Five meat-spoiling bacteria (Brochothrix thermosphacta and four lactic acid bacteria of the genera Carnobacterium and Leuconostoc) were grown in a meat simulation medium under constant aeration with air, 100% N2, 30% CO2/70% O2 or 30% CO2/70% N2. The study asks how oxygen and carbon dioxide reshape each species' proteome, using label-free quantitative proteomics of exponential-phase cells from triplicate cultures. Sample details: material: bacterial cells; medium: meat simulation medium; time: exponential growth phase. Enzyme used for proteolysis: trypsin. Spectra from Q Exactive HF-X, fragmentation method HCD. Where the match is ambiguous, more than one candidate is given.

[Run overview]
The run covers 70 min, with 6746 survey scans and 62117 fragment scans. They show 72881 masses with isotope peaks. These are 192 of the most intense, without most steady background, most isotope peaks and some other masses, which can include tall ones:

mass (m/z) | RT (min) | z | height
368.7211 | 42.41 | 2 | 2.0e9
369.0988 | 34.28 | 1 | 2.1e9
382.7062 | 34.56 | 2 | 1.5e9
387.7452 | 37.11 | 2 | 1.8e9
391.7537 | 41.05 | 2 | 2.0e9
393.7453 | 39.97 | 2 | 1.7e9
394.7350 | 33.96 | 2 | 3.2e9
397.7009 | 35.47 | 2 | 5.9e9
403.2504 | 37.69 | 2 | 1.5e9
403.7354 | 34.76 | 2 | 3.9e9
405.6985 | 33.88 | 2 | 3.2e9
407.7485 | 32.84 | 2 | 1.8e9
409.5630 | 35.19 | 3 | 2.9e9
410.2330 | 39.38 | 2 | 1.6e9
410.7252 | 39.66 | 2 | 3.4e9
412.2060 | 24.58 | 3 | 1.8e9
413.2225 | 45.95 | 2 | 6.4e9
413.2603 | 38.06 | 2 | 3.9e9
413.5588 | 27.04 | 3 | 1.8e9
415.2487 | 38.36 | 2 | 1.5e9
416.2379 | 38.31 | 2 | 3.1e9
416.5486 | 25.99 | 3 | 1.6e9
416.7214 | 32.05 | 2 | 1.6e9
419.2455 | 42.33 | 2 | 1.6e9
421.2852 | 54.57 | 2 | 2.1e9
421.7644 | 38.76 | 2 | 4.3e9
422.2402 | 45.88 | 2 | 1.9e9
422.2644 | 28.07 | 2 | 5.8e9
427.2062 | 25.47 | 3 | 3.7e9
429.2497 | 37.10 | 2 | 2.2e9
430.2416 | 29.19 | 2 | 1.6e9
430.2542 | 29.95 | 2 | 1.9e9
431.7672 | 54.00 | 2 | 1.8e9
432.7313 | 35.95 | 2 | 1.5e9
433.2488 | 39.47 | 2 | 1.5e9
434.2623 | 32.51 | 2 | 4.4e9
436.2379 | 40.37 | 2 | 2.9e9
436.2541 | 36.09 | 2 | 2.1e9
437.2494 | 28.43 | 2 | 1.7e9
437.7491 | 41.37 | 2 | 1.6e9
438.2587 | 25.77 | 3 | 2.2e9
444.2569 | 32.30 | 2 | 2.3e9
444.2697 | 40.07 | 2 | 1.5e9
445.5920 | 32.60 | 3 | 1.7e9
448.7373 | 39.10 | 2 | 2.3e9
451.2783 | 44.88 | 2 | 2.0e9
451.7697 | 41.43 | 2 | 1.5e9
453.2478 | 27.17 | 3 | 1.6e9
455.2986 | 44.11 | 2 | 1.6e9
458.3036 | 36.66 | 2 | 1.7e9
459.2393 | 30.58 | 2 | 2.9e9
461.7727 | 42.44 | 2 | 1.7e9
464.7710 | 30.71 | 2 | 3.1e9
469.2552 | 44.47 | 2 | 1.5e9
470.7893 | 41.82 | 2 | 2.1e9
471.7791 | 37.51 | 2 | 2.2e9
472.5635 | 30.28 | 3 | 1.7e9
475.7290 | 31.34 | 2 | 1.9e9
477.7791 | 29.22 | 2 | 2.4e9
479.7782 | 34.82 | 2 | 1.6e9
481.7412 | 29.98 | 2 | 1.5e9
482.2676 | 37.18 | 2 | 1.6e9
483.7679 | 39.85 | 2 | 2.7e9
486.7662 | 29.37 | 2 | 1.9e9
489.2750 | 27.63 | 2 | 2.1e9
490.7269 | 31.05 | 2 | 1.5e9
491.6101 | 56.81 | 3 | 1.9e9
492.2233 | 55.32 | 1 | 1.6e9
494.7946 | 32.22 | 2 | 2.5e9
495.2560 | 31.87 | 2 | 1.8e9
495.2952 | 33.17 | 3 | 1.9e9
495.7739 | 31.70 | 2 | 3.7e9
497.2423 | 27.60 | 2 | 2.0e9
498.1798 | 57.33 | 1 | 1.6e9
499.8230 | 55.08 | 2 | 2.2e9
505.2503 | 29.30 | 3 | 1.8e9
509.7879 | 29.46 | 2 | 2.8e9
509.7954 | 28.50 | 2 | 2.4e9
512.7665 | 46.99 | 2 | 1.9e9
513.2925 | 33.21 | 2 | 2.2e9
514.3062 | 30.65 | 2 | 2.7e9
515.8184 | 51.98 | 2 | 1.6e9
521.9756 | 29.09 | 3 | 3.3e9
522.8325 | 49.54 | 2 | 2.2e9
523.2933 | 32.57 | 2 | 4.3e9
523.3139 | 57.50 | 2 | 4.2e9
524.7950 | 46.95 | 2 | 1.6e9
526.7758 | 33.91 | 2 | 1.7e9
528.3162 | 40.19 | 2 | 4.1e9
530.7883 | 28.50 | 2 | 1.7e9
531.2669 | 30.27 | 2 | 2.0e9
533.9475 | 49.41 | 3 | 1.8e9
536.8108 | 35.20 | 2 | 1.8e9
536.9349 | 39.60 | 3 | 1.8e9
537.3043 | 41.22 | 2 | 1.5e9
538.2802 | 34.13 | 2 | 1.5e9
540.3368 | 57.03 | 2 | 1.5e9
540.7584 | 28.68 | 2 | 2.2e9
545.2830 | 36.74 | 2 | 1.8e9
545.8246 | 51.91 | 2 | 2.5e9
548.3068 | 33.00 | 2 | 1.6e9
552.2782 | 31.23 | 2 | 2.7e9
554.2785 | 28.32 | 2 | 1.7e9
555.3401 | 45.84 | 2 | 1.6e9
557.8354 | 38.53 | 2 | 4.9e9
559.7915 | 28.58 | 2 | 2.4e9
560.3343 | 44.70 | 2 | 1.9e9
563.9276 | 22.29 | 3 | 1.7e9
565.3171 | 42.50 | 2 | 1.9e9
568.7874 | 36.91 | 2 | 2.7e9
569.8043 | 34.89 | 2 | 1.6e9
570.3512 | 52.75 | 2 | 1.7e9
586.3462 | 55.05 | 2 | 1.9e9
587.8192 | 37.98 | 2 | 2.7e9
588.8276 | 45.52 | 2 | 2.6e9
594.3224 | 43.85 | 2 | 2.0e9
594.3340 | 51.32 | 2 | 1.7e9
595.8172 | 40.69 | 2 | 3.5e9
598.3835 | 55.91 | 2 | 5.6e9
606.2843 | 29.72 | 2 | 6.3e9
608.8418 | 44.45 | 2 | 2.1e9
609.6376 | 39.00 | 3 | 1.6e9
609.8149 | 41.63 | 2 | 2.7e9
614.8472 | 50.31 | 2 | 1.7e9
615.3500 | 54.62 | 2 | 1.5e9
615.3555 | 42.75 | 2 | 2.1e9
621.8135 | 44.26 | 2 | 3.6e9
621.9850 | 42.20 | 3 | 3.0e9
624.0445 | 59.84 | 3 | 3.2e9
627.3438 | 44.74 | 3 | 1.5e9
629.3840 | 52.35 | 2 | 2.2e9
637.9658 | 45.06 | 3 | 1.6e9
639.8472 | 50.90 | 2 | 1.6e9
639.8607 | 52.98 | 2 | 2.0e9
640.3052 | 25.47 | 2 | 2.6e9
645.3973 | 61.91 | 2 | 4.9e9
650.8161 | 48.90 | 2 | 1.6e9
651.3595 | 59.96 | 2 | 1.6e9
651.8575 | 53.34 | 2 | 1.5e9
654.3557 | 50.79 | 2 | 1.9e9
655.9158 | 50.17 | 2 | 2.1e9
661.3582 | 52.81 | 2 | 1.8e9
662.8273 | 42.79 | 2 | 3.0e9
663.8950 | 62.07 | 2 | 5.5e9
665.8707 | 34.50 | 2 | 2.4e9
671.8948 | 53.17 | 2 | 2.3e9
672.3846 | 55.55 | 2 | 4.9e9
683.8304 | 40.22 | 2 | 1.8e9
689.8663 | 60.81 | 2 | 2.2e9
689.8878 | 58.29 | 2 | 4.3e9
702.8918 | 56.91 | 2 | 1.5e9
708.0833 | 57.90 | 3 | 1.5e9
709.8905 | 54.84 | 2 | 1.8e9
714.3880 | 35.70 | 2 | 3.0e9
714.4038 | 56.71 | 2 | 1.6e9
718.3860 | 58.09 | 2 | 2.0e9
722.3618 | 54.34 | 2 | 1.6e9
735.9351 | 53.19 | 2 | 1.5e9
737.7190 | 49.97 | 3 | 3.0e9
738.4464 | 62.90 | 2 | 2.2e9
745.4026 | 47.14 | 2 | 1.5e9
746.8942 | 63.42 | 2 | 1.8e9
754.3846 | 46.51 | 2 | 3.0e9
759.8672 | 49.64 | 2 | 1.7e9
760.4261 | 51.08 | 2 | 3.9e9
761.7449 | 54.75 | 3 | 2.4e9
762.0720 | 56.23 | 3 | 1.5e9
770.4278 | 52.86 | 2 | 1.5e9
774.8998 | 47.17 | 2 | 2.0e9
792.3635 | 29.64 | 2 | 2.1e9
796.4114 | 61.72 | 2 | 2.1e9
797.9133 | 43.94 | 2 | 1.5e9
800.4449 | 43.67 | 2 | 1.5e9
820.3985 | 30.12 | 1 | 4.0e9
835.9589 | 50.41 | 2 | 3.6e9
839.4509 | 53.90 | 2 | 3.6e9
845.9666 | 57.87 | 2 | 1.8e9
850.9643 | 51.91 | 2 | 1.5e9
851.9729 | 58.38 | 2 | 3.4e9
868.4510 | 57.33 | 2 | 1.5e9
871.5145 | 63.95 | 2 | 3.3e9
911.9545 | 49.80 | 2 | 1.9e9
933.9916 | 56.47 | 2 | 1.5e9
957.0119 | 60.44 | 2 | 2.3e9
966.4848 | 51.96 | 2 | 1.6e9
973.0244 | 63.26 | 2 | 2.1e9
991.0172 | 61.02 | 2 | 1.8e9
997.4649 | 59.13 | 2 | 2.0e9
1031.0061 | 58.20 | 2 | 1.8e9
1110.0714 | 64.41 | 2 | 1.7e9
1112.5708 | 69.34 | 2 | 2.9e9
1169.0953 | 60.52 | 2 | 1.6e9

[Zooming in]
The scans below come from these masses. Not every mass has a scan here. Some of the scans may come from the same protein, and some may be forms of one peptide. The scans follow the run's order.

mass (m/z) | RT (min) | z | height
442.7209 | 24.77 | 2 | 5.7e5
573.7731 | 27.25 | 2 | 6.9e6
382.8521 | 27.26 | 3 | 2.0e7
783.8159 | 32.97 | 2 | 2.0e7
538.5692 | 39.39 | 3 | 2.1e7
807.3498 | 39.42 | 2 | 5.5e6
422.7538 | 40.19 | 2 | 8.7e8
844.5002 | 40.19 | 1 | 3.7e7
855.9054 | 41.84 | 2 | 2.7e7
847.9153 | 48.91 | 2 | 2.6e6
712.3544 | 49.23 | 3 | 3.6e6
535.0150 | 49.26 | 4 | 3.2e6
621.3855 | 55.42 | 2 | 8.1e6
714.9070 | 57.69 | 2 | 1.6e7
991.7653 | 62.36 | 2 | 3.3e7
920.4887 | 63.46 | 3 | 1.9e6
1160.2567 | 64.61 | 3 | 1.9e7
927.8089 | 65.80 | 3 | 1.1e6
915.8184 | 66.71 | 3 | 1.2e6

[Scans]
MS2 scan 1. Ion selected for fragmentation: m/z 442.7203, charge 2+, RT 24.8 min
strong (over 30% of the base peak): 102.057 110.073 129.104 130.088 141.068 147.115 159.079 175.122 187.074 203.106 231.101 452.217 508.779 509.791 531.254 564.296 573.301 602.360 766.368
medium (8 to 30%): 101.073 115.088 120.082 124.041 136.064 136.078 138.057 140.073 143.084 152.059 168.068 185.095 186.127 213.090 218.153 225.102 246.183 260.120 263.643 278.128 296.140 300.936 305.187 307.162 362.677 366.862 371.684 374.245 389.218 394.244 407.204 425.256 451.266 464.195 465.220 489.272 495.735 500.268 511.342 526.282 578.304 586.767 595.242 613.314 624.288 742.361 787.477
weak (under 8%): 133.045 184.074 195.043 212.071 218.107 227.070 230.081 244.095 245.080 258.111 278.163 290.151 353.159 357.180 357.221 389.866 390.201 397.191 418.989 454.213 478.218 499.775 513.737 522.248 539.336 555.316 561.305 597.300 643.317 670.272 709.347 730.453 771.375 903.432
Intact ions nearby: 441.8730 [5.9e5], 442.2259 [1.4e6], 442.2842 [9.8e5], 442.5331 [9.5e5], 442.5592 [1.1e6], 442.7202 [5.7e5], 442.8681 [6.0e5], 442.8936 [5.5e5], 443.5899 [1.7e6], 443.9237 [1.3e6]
Explained peaks:
y1+ 175.12
y2+ 290.15
y3+ 389.22
y4+ 526.28
y4++ 263.64
y5+ 613.31
y5++ 307.16
y6+ 742.36
y6++ 371.68
y7++ 407.20
b2+ 143.08
y6-H2O++ 362.68
b5-H2O+ 478.22
a2+ 115.09
imm(E) 102.06
imm(H) 110.07
Match: AAESHVDR
Confidence: 90%

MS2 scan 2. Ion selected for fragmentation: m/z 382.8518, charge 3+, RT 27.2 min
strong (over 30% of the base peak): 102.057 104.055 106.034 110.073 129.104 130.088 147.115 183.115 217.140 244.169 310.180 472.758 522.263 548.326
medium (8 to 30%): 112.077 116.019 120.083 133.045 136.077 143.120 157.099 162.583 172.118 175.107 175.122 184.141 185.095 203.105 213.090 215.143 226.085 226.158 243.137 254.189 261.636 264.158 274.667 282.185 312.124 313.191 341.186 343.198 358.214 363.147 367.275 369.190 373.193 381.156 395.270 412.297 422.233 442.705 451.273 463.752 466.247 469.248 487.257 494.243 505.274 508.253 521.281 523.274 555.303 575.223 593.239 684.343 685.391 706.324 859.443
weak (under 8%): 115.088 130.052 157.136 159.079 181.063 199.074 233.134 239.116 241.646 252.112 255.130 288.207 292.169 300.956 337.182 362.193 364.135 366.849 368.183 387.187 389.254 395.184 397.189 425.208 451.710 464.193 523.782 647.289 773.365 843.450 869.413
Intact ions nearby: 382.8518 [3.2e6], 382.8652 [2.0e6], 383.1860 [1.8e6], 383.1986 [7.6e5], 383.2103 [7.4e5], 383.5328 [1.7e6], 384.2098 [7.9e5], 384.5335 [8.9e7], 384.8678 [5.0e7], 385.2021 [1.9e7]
Explained peaks:
y1+ 147.12
y2+ 310.18
y3+ 425.21
y4+ 522.26
y4++ 261.64
y6+ 773.37
y6++ 387.19
y7++ 451.71
y8++ 508.25
y1-H2O+ 129.10
y1-NH3+ 130.09
y2-H2O+ 292.17
y7-H2O++ 442.71
a2+ 217.14
ENH-H2O internal 363.15
ENH internal 381.16
NHPD internal 464.19
LENH internal 494.24
imm(E) 102.06
imm(M) 104.06
imm(H) 110.07
imm(Y) 136.08
Match: MLENHPDYK
Confidence: 99%

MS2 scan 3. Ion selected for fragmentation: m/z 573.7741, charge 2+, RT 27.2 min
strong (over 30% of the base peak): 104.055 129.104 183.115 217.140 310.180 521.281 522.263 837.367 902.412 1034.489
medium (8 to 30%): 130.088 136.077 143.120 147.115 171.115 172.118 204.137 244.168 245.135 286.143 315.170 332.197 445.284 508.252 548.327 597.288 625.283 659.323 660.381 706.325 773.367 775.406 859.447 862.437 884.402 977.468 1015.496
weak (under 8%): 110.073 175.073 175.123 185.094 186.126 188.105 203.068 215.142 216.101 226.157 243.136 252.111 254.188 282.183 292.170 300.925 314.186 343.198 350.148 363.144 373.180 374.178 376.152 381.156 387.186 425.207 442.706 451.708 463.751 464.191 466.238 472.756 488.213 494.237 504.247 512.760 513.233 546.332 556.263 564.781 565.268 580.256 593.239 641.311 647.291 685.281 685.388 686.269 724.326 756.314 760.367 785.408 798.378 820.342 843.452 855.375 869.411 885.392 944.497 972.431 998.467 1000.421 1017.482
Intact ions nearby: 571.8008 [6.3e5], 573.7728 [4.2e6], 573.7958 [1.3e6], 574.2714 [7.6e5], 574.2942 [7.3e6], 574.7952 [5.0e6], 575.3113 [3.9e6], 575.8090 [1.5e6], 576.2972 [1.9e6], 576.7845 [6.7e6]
Same neutral mass as scan 2, at another charge and at about the same time. Recurring here: that scan's y1+, y2+, y3+, y4+, y6+, y6++, y7++ and y8++.
Explained peaks:
y1+ 147.12
y2+ 310.18
y3+ 425.21
y4+ 522.26
y5+ 659.32
y6+ 773.37
y6++ 387.19
y7+ 902.41
y7++ 451.71
y8+ 1015.50
y8++ 508.25
b2+ 245.14
b3+ 374.18
b5+ 625.28
b7+ 837.37
y1-H2O+ 129.10
y1-NH3+ 130.09
y2-H2O+ 292.17
y4-H2O+ 504.25
y5-H2O+ 641.31
y7-H2O+ 884.40
y7-NH3+ 885.39
y7-H2O++ 442.71
y8-NH3+ 998.47
b7-NH3+ 820.34
a2+ 217.14
a5+ 597.29
LE-CO internal 215.14
LE internal 243.14
NH internal 252.11
HPD internal 350.15
ENH-H2O internal 363.14
PDY internal 376.15
ENH internal 381.16
imm(M) 104.06
imm(H) 110.07
imm(Y) 136.08
Match: MLENHPDYK
Confidence: 99%

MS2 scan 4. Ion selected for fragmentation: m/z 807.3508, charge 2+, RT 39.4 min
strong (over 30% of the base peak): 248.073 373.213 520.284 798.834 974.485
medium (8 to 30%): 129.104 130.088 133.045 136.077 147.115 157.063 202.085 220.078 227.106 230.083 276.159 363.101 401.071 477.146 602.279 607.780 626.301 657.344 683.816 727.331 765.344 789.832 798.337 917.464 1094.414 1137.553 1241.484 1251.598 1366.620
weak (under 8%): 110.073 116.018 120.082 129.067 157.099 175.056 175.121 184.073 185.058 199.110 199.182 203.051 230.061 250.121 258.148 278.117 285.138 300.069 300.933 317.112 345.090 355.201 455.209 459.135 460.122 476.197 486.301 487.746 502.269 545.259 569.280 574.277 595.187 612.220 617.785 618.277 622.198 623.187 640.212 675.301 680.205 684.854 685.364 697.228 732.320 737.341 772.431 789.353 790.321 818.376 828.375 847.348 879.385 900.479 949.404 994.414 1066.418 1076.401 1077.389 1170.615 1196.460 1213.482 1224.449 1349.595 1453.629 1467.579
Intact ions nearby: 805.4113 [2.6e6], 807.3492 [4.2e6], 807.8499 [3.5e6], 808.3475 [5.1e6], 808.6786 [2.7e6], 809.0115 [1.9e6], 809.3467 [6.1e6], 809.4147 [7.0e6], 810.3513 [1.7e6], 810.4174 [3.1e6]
Explained peaks:
y1+ 147.12
y2+ 276.16
y3+ 373.21
y4+ 520.28
y5+ 657.34
y7+ 917.46
y8+ 974.49
y8++ 487.75
y9+ 1137.55
y9++ 569.28
y10+ 1251.60
y10++ 626.30
y11+ 1366.62
y11++ 683.82
y12++ 727.33
b2+ 248.07
b3+ 363.10
b4+ 477.15
b5+ 640.21
b6+ 697.23
b9+ 1094.41
b10+ 1241.48
b12+ 1467.58
y1-H2O+ 129.10
y1-NH3+ 130.09
y2-H2O+ 258.15
y3-H2O+ 355.20
y4-H2O+ 502.27
y10-NH3++ 617.79
y11-NH3+ 1349.60
y11-NH3++ 675.30
b2-H2O+ 230.06
b3-H2O+ 345.09
b4-H2O+ 459.14
b4-NH3+ 460.12
b5-H2O+ 622.20
b5-NH3+ 623.19
b6-NH3+ 680.21
b9-H2O+ 1076.40
b9-NH3+ 1077.39
b10-NH3+ 1224.45
a1+ 133.05
a2+ 220.08
a5+ 612.22
a9+ 1066.42
a10+ 1213.48
precursor-H2O++ 798.34
precursor-NH3++ 798.83
PE-CO internal 199.11
PE internal 227.11
NY-CO internal 250.12
NY internal 278.12
HF internal 285.14
SN(deam)N internal 317.11
GPYH internal 455.21
PYHF internal 545.26
imm(H) 110.07
imm(F) 120.08
imm(Y) 136.08
Match: C(cam)SN(deam)NYGPYHFPEK
Confidence: 99%

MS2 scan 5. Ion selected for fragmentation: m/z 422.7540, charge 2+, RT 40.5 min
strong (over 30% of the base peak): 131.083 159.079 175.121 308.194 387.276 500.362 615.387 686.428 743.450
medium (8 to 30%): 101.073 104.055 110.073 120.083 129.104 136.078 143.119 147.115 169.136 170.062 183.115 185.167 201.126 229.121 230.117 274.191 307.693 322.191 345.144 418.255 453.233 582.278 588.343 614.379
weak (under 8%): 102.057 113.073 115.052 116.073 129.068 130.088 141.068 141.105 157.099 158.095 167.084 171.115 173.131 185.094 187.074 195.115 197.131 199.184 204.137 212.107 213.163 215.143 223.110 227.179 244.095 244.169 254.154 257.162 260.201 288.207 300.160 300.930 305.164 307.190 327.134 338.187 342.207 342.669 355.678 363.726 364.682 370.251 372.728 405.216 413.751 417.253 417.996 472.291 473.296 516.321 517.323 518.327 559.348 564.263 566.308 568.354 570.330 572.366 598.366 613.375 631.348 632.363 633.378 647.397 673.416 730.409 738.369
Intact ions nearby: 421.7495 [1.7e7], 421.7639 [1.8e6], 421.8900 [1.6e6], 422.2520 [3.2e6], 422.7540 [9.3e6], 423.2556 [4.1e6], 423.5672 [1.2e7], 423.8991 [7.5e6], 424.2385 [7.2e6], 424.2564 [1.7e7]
Explained peaks:
y1+ 175.12
y2+ 274.19
y3+ 387.28
y4+ 500.36
y5+ 615.39
y6+ 686.43
y7+ 743.45
b2+ 159.08
b3+ 230.12
b4+ 345.14
y1-NH3+ 158.10
y2-NH3+ 257.16
y3-NH3+ 370.25
y5-NH3+ 598.37
b2-H2O+ 141.07
b3-H2O+ 212.11
b4-H2O+ 327.13
a2+ 131.08
precursor-H2O++ 413.75
GA-CO internal 101.07
GA internal 129.07
LV-CO internal 185.17
AD internal 187.07
LL-CO internal 199.18
DL-CO internal 201.13
LV internal 213.16
LL internal 227.18
DL internal 229.12
GAD internal 244.10
ADL internal 300.16
DLL internal 342.21
Match: TGADLLVR
Confidence: 99%

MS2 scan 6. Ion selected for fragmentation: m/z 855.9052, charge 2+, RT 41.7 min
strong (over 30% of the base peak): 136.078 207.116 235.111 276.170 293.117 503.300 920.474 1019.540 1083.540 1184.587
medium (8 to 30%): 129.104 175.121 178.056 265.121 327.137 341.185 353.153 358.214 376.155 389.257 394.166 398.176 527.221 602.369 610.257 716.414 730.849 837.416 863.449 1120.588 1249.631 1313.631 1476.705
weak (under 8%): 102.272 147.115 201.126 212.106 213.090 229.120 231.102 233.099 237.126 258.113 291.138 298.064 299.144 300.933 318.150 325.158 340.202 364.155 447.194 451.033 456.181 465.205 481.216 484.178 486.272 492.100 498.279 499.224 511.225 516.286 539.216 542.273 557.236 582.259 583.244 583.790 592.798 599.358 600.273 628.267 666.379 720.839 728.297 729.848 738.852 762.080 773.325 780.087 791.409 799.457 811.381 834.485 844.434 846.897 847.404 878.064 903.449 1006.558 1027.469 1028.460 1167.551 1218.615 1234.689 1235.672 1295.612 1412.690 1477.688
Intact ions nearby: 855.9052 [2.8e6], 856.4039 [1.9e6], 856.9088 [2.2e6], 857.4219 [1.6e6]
Explained peaks:
y1+ 175.12
y2+ 276.17
y3+ 389.26
y4+ 503.30
y5+ 602.37
y6+ 716.41
y7+ 863.45
y8+ 920.47
y9+ 1083.54
y9++ 542.27
y10+ 1184.59
y10++ 592.80
y11+ 1313.63
y12+ 1476.71
y12++ 738.85
b2+ 235.11
b3+ 398.18
b4+ 527.22
b5+ 628.27
y4-NH3+ 486.27
y7-CH4SO+ 799.46
y8-NH3+ 903.45
y9-CH4SO+ 1019.54
y10-CH4SO+ 1120.59
y10-NH3+ 1167.55
y10-H2O++ 583.79
y11-CH4SO+ 1249.63
y11-H2O+ 1295.61
y12-CH4SO+ 1412.69
y12-H2O++ 729.85
y13-H2O++ 811.38
b5-H2O+ 610.26
b6-H2O+ 773.33
a2+ 207.12
a4+ 499.22
a5+ 600.27
precursor-H2O++ 846.90
ET-H2O internal 213.09
ET internal 231.10
TY-CO internal 237.13
TY internal 265.12
YE internal 293.12
YY-CO internal 299.14
YY internal 327.14
YET-H2O internal 376.16
YET internal 394.17
YYE internal 456.18
YYET internal 557.24
imm(Y) 136.08
precursor-H2O++ 13C 847.40
Match: AYYETYGM(ox)NVNITR
Confidence: 99%

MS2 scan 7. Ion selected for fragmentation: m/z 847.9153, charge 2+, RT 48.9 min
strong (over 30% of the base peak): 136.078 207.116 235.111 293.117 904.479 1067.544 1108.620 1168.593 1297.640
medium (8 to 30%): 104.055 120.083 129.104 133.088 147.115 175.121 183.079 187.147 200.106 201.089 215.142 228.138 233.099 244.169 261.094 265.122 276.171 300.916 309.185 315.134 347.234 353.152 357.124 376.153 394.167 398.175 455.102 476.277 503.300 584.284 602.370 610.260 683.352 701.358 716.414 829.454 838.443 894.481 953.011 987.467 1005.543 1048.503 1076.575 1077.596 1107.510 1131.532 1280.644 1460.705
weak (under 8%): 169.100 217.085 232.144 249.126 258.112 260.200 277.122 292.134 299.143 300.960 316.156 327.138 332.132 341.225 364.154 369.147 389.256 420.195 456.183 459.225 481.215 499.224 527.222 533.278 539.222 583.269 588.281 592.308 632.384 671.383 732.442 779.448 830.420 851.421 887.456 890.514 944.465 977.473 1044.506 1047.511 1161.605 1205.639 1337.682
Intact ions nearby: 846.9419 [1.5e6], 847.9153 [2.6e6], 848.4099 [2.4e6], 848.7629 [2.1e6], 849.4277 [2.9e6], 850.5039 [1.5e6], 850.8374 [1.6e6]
Compared with scan 6, this peptide measures about 15.98 Da lighter. The peaks in common include scan 6's b3+, b4+, y1+, y2+, y3+, y4+, y5+ and y6+. Shifted by that mass: scan 6's y8+ to 904.48, y9+ to 1067.54, y10+ to 1168.59, y11+ to 1297.64, y12+ to 1460.71.
Explained peaks:
y1+ 175.12
y2+ 276.17
y3+ 389.26
y4+ 503.30
y5+ 602.37
y6+ 716.41
y8+ 904.48
y9+ 1067.54
y10+ 1168.59
y11+ 1297.64
y12+ 1460.71
b2+ 235.11
b3+ 398.18
b4+ 527.22
y7-H2O+ 829.45
y8-NH3+ 887.46
b5-H2O+ 610.26
a2+ 207.12
a4+ 499.22
IT-CO internal 187.15
IT internal 215.14
NI internal 228.14
TY internal 265.12
YE internal 293.12
YY-CO internal 299.14
YY internal 327.14
YET-H2O internal 376.15
YET internal 394.17
YYE internal 456.18
imm(M) 104.06
imm(Y) 136.08
Match: AYYETYGMNVNITR
Confidence: 90%

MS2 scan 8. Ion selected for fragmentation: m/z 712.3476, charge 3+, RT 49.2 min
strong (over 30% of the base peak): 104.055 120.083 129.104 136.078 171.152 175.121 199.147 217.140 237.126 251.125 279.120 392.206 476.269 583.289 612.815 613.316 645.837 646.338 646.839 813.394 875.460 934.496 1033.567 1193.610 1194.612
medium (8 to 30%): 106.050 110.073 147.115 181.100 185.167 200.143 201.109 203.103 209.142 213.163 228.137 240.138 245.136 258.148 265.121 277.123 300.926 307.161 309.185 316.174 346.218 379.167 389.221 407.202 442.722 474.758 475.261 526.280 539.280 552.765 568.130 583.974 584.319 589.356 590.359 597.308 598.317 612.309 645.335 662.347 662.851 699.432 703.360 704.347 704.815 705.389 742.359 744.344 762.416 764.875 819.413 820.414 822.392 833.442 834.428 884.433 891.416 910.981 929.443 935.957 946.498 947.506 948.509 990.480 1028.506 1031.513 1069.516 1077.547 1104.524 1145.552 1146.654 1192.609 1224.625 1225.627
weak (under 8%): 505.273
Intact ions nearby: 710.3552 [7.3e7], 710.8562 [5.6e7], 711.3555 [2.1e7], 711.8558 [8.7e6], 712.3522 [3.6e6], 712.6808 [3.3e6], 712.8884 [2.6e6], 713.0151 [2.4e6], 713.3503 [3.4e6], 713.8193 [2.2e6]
Against scan 1, this peptide measures about 1250.59 Da heavier. Shared peaks include that scan's y1+, y3+, y4+, y5+, y5++, y6+ and y7++.
Explained peaks:
y1+ 175.12
y3+ 389.22
y4+ 526.28
y5+ 613.32
y5++ 307.16
y6+ 742.36
y7+ 813.39
y7++ 407.20
y8+ 884.43
y8++ 442.72
y9+ 1031.51
y10+ 1145.55
y13++ 764.88
y14++ 822.39
y16++ 935.96
b2+ 265.12
b3+ 379.17
b6+ 744.34
b7+ 891.42
b8+ 990.48
b9+ 1104.52
b9++ 552.77
a2+ 237.13
imm(H) 110.07
imm(F) 120.08
imm(Y) 136.08
Match: TYNIDHFVNFAAESHVDR
Confidence: 99%
Probably mixed in: MFIVTNTIQTEK (2+), giving y1+ 147.12, b2+ 279.12, b3+ 392.21, y7+ 833.44, y8+ 934.50, y9+ 1033.57, y10+ 1146.65

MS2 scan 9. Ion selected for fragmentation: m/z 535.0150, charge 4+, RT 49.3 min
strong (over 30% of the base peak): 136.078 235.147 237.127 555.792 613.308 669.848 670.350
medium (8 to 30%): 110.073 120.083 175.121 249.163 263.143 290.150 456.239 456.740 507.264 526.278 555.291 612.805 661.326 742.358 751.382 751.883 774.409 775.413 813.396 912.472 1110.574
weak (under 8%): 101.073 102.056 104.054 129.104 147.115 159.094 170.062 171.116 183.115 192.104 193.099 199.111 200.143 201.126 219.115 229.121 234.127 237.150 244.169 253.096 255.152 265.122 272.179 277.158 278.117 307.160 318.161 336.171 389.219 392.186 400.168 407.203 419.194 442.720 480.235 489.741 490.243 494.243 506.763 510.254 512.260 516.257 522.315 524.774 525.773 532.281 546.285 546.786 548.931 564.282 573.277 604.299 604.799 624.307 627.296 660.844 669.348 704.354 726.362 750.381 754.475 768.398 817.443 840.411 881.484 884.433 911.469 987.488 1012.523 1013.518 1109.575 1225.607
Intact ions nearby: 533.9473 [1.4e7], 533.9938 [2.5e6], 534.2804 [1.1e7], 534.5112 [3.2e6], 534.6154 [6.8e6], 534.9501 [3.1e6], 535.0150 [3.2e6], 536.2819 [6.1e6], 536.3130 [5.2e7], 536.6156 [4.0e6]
Explained peaks:
y1+ 175.12
y2+ 290.15
y3+ 389.22
y4+ 526.28
y5+ 613.31
y5++ 307.16
y6+ 742.36
y7+ 813.40
y7++ 407.20
y8+ 884.43
y8++ 442.72
y9++ 516.26
y10++ 573.28
y13+++ 510.25
y16+++ 624.31
b2+ 265.12
a2+ 237.13
DHF internal 400.17
imm(E) 102.06
imm(H) 110.07
imm(F) 120.08
imm(Y) 136.08
Match: TYNIDHFVNFAAESHVDR selected as M+2
Confidence: 98%

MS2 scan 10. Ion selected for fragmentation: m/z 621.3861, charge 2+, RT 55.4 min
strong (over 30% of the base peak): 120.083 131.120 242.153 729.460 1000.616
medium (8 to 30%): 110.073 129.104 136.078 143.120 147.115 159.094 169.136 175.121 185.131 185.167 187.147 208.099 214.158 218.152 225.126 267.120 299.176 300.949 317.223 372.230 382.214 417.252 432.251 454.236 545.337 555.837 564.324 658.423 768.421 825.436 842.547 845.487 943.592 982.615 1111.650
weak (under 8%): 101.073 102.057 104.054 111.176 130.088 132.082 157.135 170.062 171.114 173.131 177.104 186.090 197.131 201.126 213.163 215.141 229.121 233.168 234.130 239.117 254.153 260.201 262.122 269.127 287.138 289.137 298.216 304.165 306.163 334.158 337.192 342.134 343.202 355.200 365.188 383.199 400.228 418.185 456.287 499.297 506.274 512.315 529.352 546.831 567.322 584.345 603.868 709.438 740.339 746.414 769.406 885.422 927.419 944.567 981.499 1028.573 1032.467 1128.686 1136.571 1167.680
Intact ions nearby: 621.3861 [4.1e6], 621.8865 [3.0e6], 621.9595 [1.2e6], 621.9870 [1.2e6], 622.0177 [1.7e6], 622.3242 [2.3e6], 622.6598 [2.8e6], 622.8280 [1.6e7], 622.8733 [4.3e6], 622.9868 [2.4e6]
Explained peaks:
y1+ 147.12
y2+ 218.15
y3+ 317.22
y4+ 432.25
y5+ 545.34
y6+ 658.42
y7+ 729.46
y8+ 842.55
y9+ 943.59
y10+ 1000.62
y11+ 1128.69
b2+ 242.15
b3+ 299.18
b4+ 400.23
b6+ 584.35
y1-H2O+ 129.10
y1-NH3+ 130.09
y2-NH3+ 201.13
y10-H2O+ 982.62
y11-NH3+ 1111.65
y11-H2O++ 555.84
b2-NH3+ 225.13
b4-H2O+ 382.21
b4-NH3+ 383.20
b6-NH3+ 567.32
a2+ 214.16
a4+ 372.23
QGT-H2O internal 269.13
QGT internal 287.14
LAL internal 298.22
GTLA internal 343.20
imm(Q) 101.07
Match: IQGTLALLDVAK
Confidence: 99%

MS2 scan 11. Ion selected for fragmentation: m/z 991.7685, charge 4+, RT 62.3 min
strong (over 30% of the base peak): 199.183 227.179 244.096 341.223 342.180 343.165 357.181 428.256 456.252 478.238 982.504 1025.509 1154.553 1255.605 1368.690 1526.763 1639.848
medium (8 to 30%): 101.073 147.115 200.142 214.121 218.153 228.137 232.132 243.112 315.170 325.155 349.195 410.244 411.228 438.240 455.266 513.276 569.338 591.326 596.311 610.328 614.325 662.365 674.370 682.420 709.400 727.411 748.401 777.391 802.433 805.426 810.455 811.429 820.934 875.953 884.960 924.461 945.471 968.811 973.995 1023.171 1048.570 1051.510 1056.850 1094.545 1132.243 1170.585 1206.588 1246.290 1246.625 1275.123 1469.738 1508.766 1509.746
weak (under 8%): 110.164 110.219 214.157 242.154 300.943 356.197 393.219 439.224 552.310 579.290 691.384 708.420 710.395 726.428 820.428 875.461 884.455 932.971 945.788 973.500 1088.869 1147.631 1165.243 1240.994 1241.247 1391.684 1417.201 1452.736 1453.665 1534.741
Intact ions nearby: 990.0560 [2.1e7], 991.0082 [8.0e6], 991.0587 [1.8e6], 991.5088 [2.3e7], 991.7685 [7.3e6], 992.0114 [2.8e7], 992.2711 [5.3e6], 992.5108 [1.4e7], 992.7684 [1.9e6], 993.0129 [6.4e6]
Explained peaks:
y6+ 674.37
y7+ 802.43
y9+ 1048.57
y10+ 1147.63
y13++ 748.40
y14++ 805.43
y21++ 1206.59
y22++ 1275.12
y25++ 1417.20
y26+++ 968.81
y27+++ 1023.17
y28+++ 1056.85
y29+++ 1094.55
y30+++ 1132.24
y31+++ 1170.59
y33+++ 1246.29
b2+ 227.18
b3+ 341.22
b5+ 569.34
b6+ 682.42
b5-NH3+ 552.31
a2+ 199.18
AGN internal 243.11
NLD internal 343.17
AGNI internal 356.20
INLD internal 456.25
imm(Q) 101.07
y33+++ 13C 1246.63
Match: IINLDLLTYAGNIHNLDDVMDNPNHVFVQGNITNR selected as M+1
Confidence: 85%

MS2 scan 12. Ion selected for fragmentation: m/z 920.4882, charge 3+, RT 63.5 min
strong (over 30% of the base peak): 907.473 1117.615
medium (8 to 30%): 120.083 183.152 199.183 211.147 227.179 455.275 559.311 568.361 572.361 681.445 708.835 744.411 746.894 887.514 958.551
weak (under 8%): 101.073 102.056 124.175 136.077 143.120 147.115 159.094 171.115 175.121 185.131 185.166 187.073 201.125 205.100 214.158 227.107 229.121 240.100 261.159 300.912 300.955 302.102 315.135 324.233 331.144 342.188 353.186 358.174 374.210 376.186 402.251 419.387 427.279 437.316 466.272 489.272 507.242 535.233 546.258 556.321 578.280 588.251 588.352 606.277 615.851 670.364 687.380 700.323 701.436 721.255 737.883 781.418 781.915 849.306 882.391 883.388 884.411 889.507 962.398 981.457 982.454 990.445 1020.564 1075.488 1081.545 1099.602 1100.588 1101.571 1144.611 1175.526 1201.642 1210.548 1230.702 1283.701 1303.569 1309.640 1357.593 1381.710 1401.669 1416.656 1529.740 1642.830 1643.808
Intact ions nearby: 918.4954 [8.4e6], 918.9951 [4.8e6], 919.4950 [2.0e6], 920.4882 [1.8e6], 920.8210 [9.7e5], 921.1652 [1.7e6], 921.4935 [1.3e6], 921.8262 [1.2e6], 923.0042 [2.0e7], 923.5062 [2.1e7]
Explained peaks:
y1+ 175.12
y3+ 402.25
y5+ 572.36
y6+ 687.38
y7+ 744.41
y8+ 907.47
y9+ 1020.56
y10+ 1117.62
y10++ 559.31
y11+ 1230.70
y11++ 615.85
b2+ 227.18
b3+ 324.23
b4+ 437.32
b5+ 568.36
b6+ 681.45
b10+ 1100.59
b13+ 1401.67
b14+ 1529.74
b15+ 1642.83
y6-NH3+ 670.36
y10-H2O+ 1099.60
a2+ 199.18
GL-CO internal 143.12
GL internal 171.12
IP-CO internal 183.15
GE internal 187.07
IP internal 211.15
DGE internal 302.10
GEQ internal 315.14
PLM internal 342.19
PIY internal 374.21
IPLM internal 455.28
PLMIT internal 556.32
imm(Q) 101.07
imm(E) 102.06
imm(Y) 136.08
Match: LIPLMITNGM(ox)DGEQLPIYGDGLNIR
Confidence: 99%

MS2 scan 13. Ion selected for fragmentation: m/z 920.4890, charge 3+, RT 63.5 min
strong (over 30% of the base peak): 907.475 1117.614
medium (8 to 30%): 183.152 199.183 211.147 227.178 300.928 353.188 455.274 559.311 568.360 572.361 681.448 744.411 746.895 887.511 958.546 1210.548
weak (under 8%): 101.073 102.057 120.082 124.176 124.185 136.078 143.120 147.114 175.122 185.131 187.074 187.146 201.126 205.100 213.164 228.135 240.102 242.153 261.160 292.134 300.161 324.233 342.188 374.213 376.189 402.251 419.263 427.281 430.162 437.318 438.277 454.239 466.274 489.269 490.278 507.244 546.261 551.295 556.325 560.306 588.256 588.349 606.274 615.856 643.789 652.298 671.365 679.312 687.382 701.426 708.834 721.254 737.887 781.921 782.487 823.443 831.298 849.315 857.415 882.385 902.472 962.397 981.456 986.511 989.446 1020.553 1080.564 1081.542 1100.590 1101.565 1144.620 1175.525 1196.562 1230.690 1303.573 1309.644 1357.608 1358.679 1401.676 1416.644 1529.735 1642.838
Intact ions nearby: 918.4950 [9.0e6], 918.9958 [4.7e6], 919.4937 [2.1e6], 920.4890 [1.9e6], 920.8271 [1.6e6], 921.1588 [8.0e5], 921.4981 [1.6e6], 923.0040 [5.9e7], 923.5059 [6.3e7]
The same precursor as scan 12 and at about the same time. Recurring here: that scan's y6+, y7+, y8+, y9+, y10+, y10++, y11+ and y11++.
Explained peaks:
y1+ 175.12
y3+ 402.25
y5+ 572.36
y6+ 687.38
y7+ 744.41
y8+ 907.48
y8++ 454.24
y9+ 1020.55
y10+ 1117.61
y10++ 559.31
y11+ 1230.69
y11++ 615.86
b2+ 227.18
b3+ 324.23
b4+ 437.32
b5+ 568.36
b6+ 681.45
b7+ 782.49
b10+ 1100.59
b13+ 1401.68
b14+ 1529.74
b15+ 1642.84
y12-NH3++ 671.37
a2+ 199.18
IP-CO internal 183.15
GE internal 187.07
IP internal 211.15
LN internal 228.14
QL internal 242.15
PLM internal 342.19
PIY internal 374.21
DGEQ internal 430.16
IPLM internal 455.27
PIYGD internal 546.26
PLMIT internal 556.33
imm(Q) 101.07
imm(E) 102.06
imm(Y) 136.08
Match: LIPLMITNGM(ox)DGEQLPIYGDGLNIR
Confidence: 99%

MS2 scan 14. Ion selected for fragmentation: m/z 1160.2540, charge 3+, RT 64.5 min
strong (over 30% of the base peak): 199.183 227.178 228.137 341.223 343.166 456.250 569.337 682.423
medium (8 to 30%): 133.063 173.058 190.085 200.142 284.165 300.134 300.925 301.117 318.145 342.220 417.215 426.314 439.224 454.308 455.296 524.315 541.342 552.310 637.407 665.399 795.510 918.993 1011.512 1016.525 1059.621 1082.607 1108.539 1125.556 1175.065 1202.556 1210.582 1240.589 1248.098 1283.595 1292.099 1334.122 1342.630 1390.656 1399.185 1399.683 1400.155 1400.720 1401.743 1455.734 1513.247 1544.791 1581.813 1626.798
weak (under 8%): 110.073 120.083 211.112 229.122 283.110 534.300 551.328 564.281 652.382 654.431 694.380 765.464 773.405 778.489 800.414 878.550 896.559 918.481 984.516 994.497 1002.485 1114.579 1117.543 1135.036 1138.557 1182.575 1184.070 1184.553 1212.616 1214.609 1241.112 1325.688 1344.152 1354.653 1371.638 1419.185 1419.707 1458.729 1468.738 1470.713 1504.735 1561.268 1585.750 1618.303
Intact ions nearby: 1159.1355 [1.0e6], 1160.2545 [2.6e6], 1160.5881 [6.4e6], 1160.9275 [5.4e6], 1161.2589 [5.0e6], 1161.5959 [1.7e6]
Explained peaks:
y1+ 133.06
y2+ 190.09
y3+ 318.15
y4+ 417.22
y5+ 564.28
y7+ 800.41
y9+ 1011.51
y10+ 1125.56
y11+ 1240.59
y12+ 1371.64
y13+ 1470.71
y21++ 1175.07
y22++ 1210.58
y23++ 1292.10
y24++ 1342.63
y25++ 1399.19
y29++ 1626.80
b2+ 227.18
b3+ 341.22
b4+ 454.31
b5+ 569.34
b6+ 682.42
b7+ 795.51
b8+ 896.56
b9+ 1059.62
y2-NH3+ 173.06
y3-H2O+ 300.13
y3-NH3+ 301.12
y9-NH3+ 994.50
y10-NH3+ 1108.54
y23-NH3++ 1283.60
y24-NH3++ 1334.12
y25-NH3++ 1390.66
y28-NH3++ 1561.27
b5-H2O+ 551.33
b5-NH3+ 552.31
b6-NH3+ 665.40
b7-NH3+ 778.49
b8-H2O+ 878.55
a2+ 199.18
a4+ 426.31
a5+ 541.34
a6+ 654.43
IN-CO internal 200.14
IN internal 228.14
LD internal 229.12
NLD internal 343.17
LDLL internal 455.30
INLD internal 456.25
PNHVFV internal 694.38
imm(H) 110.07
imm(F) 120.08
y25++ 13C 1399.68
Match: IINLDLLTYAGNIHNLDDVMDNPNHVFVQGN
Confidence: 99%

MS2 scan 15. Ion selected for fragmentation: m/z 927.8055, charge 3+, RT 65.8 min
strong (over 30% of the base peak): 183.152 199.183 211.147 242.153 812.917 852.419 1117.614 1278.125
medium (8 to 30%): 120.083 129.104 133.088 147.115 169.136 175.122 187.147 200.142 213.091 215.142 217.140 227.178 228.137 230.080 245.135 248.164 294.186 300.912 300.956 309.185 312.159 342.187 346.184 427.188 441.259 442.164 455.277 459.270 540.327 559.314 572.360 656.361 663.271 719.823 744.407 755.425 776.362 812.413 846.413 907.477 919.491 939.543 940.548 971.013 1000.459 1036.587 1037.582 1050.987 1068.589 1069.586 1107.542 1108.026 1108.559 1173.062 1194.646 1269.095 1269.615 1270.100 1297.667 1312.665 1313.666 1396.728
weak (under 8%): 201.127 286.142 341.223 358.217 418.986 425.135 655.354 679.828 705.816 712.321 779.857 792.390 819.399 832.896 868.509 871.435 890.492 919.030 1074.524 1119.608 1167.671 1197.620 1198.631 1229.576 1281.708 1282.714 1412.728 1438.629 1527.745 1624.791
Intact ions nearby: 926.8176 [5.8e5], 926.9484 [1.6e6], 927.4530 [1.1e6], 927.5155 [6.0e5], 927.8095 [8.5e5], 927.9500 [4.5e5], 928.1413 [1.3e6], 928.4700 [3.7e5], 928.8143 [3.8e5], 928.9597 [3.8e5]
Explained peaks:
y1+ 175.12
y5+ 572.36
y7+ 744.41
y8+ 907.48
y10+ 1117.61
y10++ 559.31
y18++ 1000.46
y19++ 1050.99
y20++ 1107.54
y21++ 1173.06
y22++ 1229.58
y23++ 1278.13
y23+++ 852.42
b2+ 227.18
y23-NH3++ 1269.62
a2+ 199.18
Match: LIPLMITNGMDGEQLPIYGDGLNIR with a calcium ion in place of two protons (+37.947 Da) (unlocalised)
Confidence: 40%

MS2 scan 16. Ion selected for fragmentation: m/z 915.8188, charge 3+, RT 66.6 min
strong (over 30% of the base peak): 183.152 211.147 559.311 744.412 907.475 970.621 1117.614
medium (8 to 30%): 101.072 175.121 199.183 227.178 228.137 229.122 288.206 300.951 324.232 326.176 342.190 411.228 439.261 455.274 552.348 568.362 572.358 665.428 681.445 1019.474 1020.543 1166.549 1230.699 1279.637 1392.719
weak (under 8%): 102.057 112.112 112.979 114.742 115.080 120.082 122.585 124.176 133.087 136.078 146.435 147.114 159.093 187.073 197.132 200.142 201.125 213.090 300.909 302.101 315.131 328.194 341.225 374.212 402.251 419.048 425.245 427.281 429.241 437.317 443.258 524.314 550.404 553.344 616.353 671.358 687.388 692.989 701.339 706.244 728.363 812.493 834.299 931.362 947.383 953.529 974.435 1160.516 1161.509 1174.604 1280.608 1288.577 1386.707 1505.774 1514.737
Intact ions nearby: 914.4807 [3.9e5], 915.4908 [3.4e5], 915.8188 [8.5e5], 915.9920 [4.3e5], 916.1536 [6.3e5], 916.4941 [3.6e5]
Explained peaks:
y1+ 175.12
y2+ 288.21
y3+ 402.25
y5+ 572.36
y6+ 687.39
y7+ 744.41
y8+ 907.48
y10+ 1117.61
y10++ 559.31
y11+ 1230.70
b2+ 227.18
b3+ 324.23
b4+ 437.32
b5+ 568.36
b6+ 681.45
b14+ 1514.74
a2+ 199.18
DGE internal 302.10
GEQ internal 315.13
PLM internal 342.19
PIY internal 374.21
IPLM internal 455.27
imm(Q) 101.07
imm(E) 102.06
imm(Y) 136.08
Match: LIPLMITN(deam)GMDGEQLPIYGDGLNIR selected as M+1
Confidence: 85%

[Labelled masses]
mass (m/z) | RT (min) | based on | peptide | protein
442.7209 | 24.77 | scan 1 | AAESHVDR | rfbB
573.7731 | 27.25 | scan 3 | MLENHPDYK | rfbB
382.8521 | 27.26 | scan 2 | MLENHPDYK | rfbB
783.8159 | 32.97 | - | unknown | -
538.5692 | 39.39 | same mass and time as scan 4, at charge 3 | C(cam)SN(deam)NYGPYHFPEK | rfbB
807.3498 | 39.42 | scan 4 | C(cam)SN(deam)NYGPYHFPEK | rfbB
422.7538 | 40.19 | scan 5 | TGADLLVR | rfbB
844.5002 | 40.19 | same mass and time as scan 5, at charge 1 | TGADLLVR | rfbB
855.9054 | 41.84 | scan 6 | AYYETYGM(ox)NVNITR | rfbB
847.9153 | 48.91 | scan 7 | AYYETYGMNVNITR | rfbB
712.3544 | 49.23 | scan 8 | TYNIDHFVNFAAESHVDR | rfbB
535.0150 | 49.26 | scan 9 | TYNIDHFVNFAAESHVDR selected as M+2 | rfbB
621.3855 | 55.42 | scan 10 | IQGTLALLDVAK | rfbB
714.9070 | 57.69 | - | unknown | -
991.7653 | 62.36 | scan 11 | IINLDLLTYAGNIHNLDDVMDNPNHVFVQGNITNR selected as M+1 | rfbB
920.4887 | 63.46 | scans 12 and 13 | LIPLMITNGM(ox)DGEQLPIYGDGLNIR | rfbB
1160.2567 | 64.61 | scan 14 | IINLDLLTYAGNIHNLDDVMDNPNHVFVQGN | rfbB
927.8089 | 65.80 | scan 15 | LIPLMITNGMDGEQLPIYGDGLNIR plus a calcium ion in place of two protons (+37.947 Da), site not determined (only a guess) | rfbB, if the peptide is right
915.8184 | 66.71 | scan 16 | LIPLMITN(deam)GMDGEQLPIYGDGLNIR selected as M+1 | rfbB

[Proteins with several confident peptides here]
- Scans 1, 2, 3, 4, 5, 6, 7, 8, 9, 10, 11, 12, 13, 14 and 16: 10 peptides of dTDP-glucose 4,6-dehydratase (rfbB, A0A4R9CNZ2). These scans cover residues 20-63, 72-89, 102-113 and 155-214 of its 328 residues. Scan 15 may belong here too.